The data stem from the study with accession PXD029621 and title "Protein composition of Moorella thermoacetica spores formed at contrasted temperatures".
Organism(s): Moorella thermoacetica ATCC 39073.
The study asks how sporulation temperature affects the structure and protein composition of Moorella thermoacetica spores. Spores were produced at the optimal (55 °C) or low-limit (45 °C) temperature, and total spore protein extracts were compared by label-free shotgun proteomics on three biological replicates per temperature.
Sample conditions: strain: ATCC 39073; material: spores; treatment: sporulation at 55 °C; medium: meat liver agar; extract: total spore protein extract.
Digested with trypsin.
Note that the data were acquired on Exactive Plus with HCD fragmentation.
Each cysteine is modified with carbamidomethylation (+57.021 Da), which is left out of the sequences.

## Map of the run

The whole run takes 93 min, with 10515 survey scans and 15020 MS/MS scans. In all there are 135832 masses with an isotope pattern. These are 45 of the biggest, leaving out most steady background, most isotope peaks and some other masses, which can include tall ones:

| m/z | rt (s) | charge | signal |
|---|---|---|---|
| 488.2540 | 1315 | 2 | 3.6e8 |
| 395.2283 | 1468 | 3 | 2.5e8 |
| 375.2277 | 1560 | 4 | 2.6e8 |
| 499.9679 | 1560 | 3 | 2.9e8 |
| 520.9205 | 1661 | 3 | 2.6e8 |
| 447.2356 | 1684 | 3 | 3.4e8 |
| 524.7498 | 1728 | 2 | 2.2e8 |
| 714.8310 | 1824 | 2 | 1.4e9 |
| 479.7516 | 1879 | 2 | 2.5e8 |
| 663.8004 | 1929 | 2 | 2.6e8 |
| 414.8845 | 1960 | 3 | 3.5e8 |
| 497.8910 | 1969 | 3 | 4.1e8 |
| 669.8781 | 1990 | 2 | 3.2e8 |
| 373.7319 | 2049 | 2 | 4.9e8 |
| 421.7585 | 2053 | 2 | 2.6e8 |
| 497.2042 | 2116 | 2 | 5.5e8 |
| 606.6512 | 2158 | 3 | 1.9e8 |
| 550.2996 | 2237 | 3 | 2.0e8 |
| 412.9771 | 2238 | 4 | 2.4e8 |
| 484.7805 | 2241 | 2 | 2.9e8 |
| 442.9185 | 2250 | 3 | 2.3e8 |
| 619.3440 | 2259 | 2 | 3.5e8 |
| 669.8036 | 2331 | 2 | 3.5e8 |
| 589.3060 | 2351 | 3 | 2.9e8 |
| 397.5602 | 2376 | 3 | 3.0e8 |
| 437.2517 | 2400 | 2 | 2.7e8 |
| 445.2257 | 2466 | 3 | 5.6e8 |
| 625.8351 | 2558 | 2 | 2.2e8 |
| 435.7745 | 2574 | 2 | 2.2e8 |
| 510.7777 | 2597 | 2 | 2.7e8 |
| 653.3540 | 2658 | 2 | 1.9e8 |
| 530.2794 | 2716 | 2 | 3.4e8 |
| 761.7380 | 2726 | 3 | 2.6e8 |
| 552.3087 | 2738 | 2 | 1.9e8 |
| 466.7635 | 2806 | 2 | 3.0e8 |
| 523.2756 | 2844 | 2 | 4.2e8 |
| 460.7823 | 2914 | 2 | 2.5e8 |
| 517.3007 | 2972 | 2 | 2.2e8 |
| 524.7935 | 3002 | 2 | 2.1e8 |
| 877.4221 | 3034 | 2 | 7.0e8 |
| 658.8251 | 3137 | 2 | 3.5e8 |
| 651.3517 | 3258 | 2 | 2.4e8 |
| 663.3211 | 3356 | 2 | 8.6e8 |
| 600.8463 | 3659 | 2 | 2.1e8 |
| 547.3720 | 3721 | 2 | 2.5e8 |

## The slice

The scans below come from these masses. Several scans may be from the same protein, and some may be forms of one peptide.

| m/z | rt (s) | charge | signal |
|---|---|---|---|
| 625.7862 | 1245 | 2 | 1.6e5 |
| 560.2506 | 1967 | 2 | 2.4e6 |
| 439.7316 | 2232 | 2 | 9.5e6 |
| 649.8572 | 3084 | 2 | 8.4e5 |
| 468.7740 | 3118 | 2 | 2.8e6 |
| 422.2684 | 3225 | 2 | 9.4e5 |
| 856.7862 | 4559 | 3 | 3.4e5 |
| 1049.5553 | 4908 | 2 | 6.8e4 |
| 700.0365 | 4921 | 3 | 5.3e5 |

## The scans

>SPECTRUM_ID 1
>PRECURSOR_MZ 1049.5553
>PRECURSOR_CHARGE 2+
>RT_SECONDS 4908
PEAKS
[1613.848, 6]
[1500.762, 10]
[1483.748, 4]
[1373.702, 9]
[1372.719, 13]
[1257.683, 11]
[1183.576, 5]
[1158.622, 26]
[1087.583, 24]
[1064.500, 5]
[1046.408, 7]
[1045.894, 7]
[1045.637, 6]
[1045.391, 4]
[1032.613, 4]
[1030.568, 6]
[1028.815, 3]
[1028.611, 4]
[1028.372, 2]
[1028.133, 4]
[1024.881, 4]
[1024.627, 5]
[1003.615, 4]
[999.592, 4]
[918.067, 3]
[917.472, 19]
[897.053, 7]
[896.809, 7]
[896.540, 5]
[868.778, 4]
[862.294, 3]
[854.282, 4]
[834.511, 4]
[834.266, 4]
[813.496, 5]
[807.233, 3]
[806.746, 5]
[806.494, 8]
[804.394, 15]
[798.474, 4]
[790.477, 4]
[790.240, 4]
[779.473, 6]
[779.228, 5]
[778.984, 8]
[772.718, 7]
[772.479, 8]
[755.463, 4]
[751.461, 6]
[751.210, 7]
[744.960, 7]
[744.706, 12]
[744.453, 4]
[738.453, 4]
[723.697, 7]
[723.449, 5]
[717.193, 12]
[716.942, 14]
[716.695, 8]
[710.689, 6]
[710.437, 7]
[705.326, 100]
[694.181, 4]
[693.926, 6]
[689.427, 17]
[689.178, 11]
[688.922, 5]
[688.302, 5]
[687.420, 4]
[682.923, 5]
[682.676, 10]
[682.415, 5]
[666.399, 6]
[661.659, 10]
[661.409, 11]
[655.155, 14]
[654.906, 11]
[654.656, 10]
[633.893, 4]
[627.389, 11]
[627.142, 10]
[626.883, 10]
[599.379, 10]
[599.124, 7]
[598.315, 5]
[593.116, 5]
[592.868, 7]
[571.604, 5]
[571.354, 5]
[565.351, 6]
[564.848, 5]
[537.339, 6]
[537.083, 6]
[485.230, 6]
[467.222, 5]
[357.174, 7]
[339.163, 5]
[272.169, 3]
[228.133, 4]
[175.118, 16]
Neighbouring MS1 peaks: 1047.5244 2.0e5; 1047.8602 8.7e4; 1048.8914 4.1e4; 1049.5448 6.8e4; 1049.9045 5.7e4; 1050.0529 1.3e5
Fragment matches: 175.118 (y1), 228.133 (b3), 339.163 (b4-H2O), 357.174 (b4), 467.222 (b5-H2O), 485.230 (b5), 598.315 (b6), 688.302 (y7-NH3), 705.326 (y7), 804.394 (y8), 917.472 (y9), 1030.568 (y10), 1087.583 (y11), 1158.622 (y12), 1257.683 (y13), 1372.719 (y14), 1483.748 (y15-NH3), 1500.762 (y15), 1613.848 (y16)
Candidate: GGLEQLQDVAGILVPGGFGDR
Conf.: very high
Protein: CTP synthase (pyrG, Q2RFU8)

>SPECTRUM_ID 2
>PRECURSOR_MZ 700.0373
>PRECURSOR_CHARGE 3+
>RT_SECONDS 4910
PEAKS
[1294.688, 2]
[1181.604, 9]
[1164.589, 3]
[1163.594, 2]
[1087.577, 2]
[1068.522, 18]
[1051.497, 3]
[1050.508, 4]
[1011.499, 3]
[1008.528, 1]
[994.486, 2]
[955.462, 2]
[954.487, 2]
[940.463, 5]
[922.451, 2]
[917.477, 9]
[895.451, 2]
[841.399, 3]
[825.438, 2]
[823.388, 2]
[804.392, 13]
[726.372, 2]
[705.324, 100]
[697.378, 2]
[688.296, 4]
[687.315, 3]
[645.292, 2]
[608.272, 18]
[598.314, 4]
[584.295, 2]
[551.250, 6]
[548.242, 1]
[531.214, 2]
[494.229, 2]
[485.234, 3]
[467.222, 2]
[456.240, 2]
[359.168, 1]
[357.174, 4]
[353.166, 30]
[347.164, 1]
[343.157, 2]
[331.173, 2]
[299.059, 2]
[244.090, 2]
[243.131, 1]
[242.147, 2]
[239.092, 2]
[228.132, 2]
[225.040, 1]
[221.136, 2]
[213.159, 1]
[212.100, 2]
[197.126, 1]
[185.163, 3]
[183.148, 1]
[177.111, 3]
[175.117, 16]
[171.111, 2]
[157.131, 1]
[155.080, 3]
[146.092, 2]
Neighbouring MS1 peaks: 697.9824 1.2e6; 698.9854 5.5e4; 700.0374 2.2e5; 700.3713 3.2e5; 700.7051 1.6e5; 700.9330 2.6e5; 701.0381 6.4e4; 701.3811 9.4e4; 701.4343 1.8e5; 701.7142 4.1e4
Same neutral mass as scan 1, at another charge and at about the same time. Shared peaks include scan 1's b4, b5, b6, y1, y7, y8, y9 and y11.
Fragment matches: 155.080 (PG internal), 171.111 (GL internal), 175.117 (y1), 185.163 (LV-CO internal), 197.126 (VP internal), 212.100 (PGG internal), 213.159 (LV internal), 228.132 (b3), 242.147 (QL internal), 243.131 (LE internal), 244.090 (QD internal), 343.157 (QDV internal), 347.164 (y3), 353.166 (y7 2+), 357.174 (b4), 359.168 (PGGF internal), 456.240 (LQDV internal), 467.222 (b5-H2O), 485.234 (b5), 494.229 (y4), 531.214 (PGGFGD internal), 551.250 (y5), 598.314 (b6), 608.272 (y6), 687.315 (y7-H2O), 688.296 (y7-NH3), 705.324 (y7), 726.372 (b7), 804.392 (y8), 823.388 (b8-H2O), 841.399 (b8), 917.477 (y9), 922.451 (b9-H2O), 940.463 (b9), 1011.499 (b10), 1050.508 (b11-H2O), 1051.497 (b11-NH3), 1068.522 (b11), 1087.577 (y11), 1163.594 (b12-H2O), 1164.589 (b12-NH3), 1181.604 (b12), 1294.688 (b13)
Candidate: GGLEQLQDVAGILVPGGFGDR
Conf.: very high
Protein: CTP synthase (pyrG, Q2RFU8)

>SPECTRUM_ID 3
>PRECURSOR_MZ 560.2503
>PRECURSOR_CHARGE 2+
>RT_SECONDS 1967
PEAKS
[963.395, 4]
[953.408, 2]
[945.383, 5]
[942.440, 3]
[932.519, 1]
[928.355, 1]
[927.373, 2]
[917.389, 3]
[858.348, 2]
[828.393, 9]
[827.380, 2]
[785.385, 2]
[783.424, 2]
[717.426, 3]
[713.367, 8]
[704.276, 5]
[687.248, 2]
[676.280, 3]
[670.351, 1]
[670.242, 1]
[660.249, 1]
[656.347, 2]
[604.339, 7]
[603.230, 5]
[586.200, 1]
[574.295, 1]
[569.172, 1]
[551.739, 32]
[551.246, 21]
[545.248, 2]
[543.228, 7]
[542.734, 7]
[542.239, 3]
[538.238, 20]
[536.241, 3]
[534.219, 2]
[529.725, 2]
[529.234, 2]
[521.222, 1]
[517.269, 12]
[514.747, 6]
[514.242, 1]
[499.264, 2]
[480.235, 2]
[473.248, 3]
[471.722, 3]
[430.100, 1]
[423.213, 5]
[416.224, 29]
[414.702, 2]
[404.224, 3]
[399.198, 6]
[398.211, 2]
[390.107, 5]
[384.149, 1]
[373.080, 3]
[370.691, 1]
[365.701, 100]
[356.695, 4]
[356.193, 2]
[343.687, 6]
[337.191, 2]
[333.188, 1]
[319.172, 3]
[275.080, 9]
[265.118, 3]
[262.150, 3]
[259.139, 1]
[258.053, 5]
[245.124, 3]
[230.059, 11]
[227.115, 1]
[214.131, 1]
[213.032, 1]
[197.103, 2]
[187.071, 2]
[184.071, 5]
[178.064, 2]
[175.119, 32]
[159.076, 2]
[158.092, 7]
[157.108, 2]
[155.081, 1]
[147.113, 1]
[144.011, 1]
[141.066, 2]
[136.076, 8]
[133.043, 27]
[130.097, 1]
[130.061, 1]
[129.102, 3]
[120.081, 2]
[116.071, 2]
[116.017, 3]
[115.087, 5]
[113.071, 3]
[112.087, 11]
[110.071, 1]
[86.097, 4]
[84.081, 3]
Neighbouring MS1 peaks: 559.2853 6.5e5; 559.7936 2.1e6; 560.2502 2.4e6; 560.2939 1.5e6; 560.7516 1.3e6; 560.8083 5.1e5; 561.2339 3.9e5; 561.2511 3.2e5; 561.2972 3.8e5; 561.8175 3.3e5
Fragment matches: 112.087 (imm(R-NH3)), 120.081 (imm(F)), 136.076 (imm(Y)), 157.108 (y1-H2O), 158.092 (y1-NH3), 175.119 (y1), 265.118 (a2), 551.246 (p-H2O 2+), 551.739 (p-NH3 2+), 827.380 (y6), 927.373 (b7-H2O), 928.355 (b7-NH3), 945.383 (b7)
Candidate: YEFNNNYR
Conf.: very low
Protein: CTP synthase (pyrG, Q2RFU8), if the peptide is right
Another precursor seems to contribute: ADGGTLSLAASR (2+, m/z 559.79): 187.071 (b2), 262.150 (y2), 333.188 (y3), 404.224 (y4), 604.339 (y6), 717.426 (y7), 932.519 (y10)

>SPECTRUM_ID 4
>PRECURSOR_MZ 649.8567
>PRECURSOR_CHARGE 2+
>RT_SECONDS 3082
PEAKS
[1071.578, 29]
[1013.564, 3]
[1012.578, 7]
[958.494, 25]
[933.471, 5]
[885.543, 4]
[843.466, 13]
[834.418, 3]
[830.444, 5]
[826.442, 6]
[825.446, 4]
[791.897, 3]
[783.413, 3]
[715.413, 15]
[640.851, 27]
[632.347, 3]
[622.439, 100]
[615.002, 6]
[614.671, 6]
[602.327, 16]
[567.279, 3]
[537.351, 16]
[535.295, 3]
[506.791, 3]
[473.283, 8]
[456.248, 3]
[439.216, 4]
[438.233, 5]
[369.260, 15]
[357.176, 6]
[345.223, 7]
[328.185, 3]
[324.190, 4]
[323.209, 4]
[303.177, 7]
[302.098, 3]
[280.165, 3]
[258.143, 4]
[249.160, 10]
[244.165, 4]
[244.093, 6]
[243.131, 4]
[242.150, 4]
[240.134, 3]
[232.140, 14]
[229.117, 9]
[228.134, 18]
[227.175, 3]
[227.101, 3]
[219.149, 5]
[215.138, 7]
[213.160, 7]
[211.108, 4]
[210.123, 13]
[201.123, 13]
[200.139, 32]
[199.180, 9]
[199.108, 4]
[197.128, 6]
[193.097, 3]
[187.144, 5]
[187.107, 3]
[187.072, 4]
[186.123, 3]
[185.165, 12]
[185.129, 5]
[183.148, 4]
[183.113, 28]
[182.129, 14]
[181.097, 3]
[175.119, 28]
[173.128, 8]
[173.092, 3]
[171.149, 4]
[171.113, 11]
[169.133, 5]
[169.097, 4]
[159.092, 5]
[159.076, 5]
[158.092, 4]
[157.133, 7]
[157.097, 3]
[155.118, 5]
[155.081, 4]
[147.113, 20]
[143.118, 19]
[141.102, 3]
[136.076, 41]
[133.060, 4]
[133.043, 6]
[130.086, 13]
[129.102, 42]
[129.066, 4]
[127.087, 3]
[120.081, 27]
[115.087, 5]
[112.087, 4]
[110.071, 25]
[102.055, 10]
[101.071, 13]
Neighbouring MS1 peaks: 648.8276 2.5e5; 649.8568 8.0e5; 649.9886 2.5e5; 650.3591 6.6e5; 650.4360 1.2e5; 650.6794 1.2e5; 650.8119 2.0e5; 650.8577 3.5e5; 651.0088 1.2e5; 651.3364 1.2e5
Fragment matches: 101.071 (a1), 102.055 (imm(E)), 112.087 (imm(R-NH3)), 158.092 (y1-NH3), 175.119 (y1), 200.139 (a2), 210.123 (b2-H2O), 211.108 (b2-NH3), 228.134 (b2), 232.140 (y2), 323.209 (b3-H2O), 324.190 (b3-NH3), 328.185 (VID internal), 345.223 (y3), 357.176 (IDQ internal), 438.233 (b4-H2O), 439.216 (b4-NH3), 456.248 (b4), 473.283 (y4), 567.279 (b5-NH3), 602.327 (y5), 640.851 (p-H2O 2+), 715.413 (y6), 843.466 (y7), 958.494 (y8), 1071.578 (y9)
Candidate: QVIDQLEQIGR
Conf.: very high
Protein: Signal transduction histidine kinase regulating citrate/malate metabolism (Moth_0560, Q2RKZ9)

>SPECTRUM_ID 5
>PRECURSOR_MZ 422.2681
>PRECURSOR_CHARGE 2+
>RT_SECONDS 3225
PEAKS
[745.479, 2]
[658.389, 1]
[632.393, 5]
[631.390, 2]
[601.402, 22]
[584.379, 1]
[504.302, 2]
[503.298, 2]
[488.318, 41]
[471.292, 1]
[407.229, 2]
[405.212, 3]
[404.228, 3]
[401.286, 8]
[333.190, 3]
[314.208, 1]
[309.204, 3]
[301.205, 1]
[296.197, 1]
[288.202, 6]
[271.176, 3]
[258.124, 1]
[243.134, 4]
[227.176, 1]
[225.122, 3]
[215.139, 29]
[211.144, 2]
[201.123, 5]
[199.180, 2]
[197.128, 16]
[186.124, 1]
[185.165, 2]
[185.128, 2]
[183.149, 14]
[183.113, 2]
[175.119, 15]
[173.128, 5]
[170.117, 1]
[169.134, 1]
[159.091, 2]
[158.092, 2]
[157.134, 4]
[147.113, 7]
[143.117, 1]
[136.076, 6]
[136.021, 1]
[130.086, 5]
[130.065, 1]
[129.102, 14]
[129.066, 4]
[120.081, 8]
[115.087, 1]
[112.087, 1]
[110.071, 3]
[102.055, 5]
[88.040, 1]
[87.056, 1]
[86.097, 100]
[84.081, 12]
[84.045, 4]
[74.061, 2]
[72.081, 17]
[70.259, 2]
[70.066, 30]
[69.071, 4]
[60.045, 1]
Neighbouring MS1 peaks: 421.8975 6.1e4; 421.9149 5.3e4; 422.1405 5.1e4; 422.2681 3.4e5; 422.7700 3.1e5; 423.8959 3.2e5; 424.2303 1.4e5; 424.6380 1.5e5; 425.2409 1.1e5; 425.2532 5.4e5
Fragment matches: 60.045 (imm(S)), 84.045 (imm(E-H2O)), 86.097 (imm(L/I)), 102.055 (a1), 112.087 (imm(R-NH3)), 158.092 (y1-NH3), 173.128 (IS-CO internal), 175.119 (y1), 183.113 (IS-H2O internal), 199.180 (II-CO internal), 201.123 (IS internal), 215.139 (a2), 225.122 (b2-H2O), 227.176 (II internal), 243.134 (b2), 271.176 (y2-NH3), 288.202 (y2), 296.197 (IIS-H2O internal), 301.205 (y5 2+), 314.208 (IIS internal), 401.286 (y3), 471.292 (y4-NH3), 488.318 (y4), 584.379 (y5-NH3), 601.402 (y5)
Candidate: EIISLLR
Conf.: very high
Protein: Signal transduction histidine kinase regulating citrate/malate metabolism (Moth_0560, Q2RKZ9)

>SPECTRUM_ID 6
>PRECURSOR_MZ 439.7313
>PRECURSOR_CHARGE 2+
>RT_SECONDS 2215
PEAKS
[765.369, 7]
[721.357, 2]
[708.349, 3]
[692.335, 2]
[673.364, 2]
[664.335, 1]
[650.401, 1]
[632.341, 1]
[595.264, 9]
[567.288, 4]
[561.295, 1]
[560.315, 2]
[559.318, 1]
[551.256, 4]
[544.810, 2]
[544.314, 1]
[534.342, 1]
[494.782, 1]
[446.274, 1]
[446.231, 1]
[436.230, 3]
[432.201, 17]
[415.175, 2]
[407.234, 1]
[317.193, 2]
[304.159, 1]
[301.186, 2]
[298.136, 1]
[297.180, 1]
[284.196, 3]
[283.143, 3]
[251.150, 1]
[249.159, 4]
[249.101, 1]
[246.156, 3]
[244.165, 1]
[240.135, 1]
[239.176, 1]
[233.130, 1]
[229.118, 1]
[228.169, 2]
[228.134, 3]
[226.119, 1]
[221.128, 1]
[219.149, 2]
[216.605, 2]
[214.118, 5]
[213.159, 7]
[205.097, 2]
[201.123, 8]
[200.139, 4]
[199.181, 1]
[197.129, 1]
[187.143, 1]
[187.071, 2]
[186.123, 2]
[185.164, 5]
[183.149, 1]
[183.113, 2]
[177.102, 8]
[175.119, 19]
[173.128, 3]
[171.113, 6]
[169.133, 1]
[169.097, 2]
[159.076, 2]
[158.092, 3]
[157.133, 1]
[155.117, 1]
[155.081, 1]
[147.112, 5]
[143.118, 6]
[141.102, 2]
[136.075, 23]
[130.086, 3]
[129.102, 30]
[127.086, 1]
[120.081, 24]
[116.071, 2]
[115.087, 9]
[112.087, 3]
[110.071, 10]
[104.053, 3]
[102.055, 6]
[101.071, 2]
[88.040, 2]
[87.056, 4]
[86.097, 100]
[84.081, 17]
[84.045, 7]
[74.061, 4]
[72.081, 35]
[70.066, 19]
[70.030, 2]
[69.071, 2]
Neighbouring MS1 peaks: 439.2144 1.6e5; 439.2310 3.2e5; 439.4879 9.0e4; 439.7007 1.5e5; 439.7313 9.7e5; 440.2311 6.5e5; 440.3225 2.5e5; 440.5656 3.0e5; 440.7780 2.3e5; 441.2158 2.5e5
Fragment matches: 70.066 (imm(P)), 86.097 (imm(L/I)), 112.087 (imm(R-NH3)), 136.075 (imm(Y)), 143.118 (a2), 158.092 (y1-NH3), 171.113 (b2), 175.119 (y1), 284.196 (b3), 298.136 (y4 2+), 415.175 (y3-NH3), 432.201 (y3), 544.314 (b5), 595.264 (y4), 708.349 (y5), 765.369 (y6)
Candidate: LGLYPCR
Conf.: very high
Protein: CTP synthase (pyrG, Q2RFU8)

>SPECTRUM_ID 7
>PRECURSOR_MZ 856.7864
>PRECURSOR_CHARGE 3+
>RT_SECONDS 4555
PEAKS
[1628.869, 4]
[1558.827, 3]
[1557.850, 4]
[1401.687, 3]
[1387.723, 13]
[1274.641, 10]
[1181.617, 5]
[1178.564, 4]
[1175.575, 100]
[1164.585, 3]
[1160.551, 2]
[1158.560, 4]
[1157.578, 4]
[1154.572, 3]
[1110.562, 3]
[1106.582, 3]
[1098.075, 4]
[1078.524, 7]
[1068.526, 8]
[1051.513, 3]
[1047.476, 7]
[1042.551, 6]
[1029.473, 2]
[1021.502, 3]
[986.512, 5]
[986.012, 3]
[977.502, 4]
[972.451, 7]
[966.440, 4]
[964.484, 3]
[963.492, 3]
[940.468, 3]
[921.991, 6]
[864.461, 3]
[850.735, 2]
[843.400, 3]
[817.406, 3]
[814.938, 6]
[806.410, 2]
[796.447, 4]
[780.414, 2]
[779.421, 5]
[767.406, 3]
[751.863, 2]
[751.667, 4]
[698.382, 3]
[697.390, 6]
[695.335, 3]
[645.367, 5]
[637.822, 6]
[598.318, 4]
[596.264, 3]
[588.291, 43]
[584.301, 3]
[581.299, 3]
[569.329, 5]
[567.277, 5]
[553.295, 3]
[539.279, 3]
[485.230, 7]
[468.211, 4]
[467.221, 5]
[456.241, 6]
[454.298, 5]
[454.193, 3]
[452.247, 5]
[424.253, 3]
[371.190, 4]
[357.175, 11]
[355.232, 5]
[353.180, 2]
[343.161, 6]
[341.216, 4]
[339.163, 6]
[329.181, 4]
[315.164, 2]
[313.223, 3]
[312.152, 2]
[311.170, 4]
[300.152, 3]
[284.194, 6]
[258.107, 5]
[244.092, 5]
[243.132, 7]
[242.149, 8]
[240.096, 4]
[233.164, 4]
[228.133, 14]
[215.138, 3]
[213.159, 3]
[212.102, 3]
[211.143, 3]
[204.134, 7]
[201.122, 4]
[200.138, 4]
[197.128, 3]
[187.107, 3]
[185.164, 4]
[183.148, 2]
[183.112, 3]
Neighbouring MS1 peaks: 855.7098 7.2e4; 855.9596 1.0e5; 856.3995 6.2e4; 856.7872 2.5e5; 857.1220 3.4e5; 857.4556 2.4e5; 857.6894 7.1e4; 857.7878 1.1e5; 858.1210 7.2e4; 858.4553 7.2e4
Against scan 1, the neutral mass is about 470.24 Da heavier. Recurring here: that scan's b3, b4, b5 and b6. Shifted by that mass: that scan's y1 to 645.367 (y6 here), y7 to 1175.575 (y12 here), y8 to 1274.641 (y13 here), y9 to 1387.723 (y14 here), y11 to 1557.850 (y16 here).
Fragment matches: 185.164 (LV-CO internal), 187.107 (y2-NH3), 197.128 (VP internal), 200.138 (a3), 204.134 (y2), 212.102 (PGG internal), 213.159 (LV internal), 215.138 (LE-CO internal), 228.133 (b3), 240.096 (EQ-H2O internal), 242.149 (QL internal), 243.132 (LE internal), 244.092 (QD internal), 258.107 (EQ internal), 284.194 (GIL internal), 300.152 (GLE internal), 311.170 (VPGG internal), 315.164 (y3-H2O), 329.181 (a4), 339.163 (b4-H2O), 341.216 (VAGI internal), 343.161 (QDV internal), 353.180 (LEQ-H2O internal), 355.232 (AGIL internal), 357.175 (b4), 371.190 (LEQ internal), 456.241 (LQDV internal), 467.221 (b5-H2O), 468.211 (b5-NH3), 485.230 (b5), 581.299 (b6-NH3), 588.291 (y12 2+), 598.318 (b6), 637.822 (y13 2+), 645.367 (y6), 779.421 (y16 2+), 814.938 (y17 2+), 817.406 (y8), 864.461 (y18 2+), 921.991 (y19 2+), 940.468 (b9), 964.484 (y9), 977.502 (y20-NH3 2+), 986.012 (y20 2+), 986.512 (y20 2+ iso1), 1021.502 (y10), 1042.551 (y21 2+), 1051.513 (b11-NH3), 1068.526 (b11), 1078.524 (y11), 1098.075 (y22-NH3 2+), 1106.582 (y22 2+), 1157.578 (y12-H2O), 1158.560 (y12-NH3), 1164.585 (b12-NH3), 1175.575 (y12), 1181.617 (b12), 1274.641 (y13), 1387.723 (y14), 1557.850 (y16), 1628.869 (y17)
Candidate: GGLEQLQDVAGILVPGGFGDRGVEGK
Conf.: very high
Protein: CTP synthase (pyrG, Q2RFU8)

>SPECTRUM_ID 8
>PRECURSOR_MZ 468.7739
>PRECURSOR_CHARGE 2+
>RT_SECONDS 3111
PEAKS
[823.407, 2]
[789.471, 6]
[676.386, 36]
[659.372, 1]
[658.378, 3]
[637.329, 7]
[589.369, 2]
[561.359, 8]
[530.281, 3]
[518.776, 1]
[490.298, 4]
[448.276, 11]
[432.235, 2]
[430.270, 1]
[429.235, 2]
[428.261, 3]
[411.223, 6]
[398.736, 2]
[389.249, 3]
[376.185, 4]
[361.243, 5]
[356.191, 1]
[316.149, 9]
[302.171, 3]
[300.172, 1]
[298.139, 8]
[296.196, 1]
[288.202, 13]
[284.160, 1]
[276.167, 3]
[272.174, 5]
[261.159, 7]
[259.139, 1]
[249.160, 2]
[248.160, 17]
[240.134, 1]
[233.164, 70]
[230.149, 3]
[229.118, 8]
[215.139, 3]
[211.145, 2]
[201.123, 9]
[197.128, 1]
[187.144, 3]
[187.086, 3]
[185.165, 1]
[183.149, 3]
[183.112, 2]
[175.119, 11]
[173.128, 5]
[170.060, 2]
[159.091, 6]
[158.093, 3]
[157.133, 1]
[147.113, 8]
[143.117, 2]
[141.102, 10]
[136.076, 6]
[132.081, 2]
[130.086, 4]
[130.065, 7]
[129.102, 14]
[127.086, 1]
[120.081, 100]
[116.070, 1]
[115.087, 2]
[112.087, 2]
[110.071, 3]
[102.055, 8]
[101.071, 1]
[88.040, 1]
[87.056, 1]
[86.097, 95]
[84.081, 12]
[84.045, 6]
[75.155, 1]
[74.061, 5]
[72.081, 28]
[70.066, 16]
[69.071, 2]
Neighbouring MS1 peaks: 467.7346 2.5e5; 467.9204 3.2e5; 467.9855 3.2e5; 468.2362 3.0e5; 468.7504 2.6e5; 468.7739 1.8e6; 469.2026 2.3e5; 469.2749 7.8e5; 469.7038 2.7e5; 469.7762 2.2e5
Fragment matches: 74.061 (imm(T)), 84.081 (imm(K-NH3)), 86.097 (imm(L/I)), 88.040 (imm(D)), 120.081 (imm(F)), 129.102 (y1-H2O), 130.086 (y1-NH3), 147.113 (y1), 173.128 (IS-CO internal), 183.112 (IS-H2O internal), 187.144 (LT-CO internal), 197.128 (LT-H2O internal), 201.123 (IS internal), 215.139 (LT internal), 229.118 (ID internal), 230.149 (y2-H2O), 233.164 (a2), 248.160 (y2), 261.159 (b2), 272.174 (y5-H2O 2+), 284.160 (SLT-H2O internal), 298.139 (DIS-H2O internal), 302.171 (SLT internal), 316.149 (DIS internal), 361.243 (y3), 376.185 (b3), 429.235 (IDIS internal), 448.276 (y4), 561.359 (y5), 658.378 (y6-H2O), 676.386 (y6), 789.471 (y7)
Candidate: FIDISLTK
Conf.: very high
Protein: CTP synthase (pyrG, Q2RFU8)

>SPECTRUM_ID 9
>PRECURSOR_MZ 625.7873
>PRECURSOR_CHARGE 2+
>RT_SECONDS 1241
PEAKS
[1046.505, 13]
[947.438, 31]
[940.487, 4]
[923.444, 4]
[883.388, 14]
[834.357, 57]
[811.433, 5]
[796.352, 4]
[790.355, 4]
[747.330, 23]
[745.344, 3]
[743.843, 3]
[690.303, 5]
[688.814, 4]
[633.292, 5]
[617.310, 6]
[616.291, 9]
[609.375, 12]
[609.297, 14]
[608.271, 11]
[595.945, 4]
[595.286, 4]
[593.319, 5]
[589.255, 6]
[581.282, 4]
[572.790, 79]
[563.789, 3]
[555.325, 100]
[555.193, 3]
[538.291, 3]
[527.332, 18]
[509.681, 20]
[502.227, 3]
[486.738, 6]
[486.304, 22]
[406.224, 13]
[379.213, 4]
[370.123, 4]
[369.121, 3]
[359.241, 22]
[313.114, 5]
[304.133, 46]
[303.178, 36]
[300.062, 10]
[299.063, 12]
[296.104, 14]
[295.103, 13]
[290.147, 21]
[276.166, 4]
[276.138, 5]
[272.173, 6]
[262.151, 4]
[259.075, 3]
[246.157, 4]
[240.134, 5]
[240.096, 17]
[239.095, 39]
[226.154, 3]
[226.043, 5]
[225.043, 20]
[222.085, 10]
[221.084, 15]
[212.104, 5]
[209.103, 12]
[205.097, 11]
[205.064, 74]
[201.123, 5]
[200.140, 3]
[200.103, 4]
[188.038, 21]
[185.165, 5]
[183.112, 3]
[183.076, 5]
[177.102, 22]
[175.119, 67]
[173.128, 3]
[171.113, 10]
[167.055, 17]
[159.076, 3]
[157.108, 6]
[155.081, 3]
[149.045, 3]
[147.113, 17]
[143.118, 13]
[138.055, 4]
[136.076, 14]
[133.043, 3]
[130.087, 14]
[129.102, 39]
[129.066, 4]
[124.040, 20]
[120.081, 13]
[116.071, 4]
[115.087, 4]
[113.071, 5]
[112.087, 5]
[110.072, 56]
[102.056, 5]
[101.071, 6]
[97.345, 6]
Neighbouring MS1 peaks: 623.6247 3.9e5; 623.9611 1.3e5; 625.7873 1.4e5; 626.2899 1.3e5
Fragment matches: 112.087 (imm(R-NH3)), 157.108 (y1-H2O), 175.119 (y1), 205.064 (b2), 240.134 (b3-CH4SO), 276.138 (a3), 290.147 (y2), 304.133 (b3), 502.227 (y4), 589.255 (y5), 690.303 (y6), 747.330 (y7), 834.357 (y8), 947.438 (y9), 1046.505 (y10)
Candidate: GM[Oxidation]VISGTSPDDR
Conf.: very high
Protein: CTP synthase (pyrG, Q2RFU8)

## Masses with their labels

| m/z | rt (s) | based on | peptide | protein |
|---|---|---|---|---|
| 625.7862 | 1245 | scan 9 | GM[Oxidation]VISGTSPDDR | pyrG |
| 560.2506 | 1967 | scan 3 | YEFNNNYR (only a guess) | pyrG, if the peptide is right |
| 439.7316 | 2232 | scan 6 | LGLYPCR | pyrG |
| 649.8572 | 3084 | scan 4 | QVIDQLEQIGR | Signal transduction histidine kinase regulating citrate/malate metabolism (Q2RKZ9) |
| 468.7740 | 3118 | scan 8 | FIDISLTK | pyrG |
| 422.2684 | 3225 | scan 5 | EIISLLR | Signal transduction histidine kinase regulating citrate/malate metabolism (Q2RKZ9) |
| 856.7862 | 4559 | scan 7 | GGLEQLQDVAGILVPGGFGDRGVEGK | pyrG |
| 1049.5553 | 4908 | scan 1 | GGLEQLQDVAGILVPGGFGDR | pyrG |
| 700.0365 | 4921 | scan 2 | GGLEQLQDVAGILVPGGFGDR | pyrG |

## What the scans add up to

- Scans 1, 2, 6, 7, 8 and 9: 5 peptides of CTP synthase (pyrG, Q2RFU8). These scans cover residues 79-86, 338-363, 433-439 and 477-488 of its 537 residues. Scan 3 may belong here too.
- Scans 4 and 5: 2 peptides of Signal transduction histidine kinase regulating citrate/malate metabolism (Moth_0560, Q2RKZ9). These scans cover residues 7-13 and 44-54 of its 178 residues.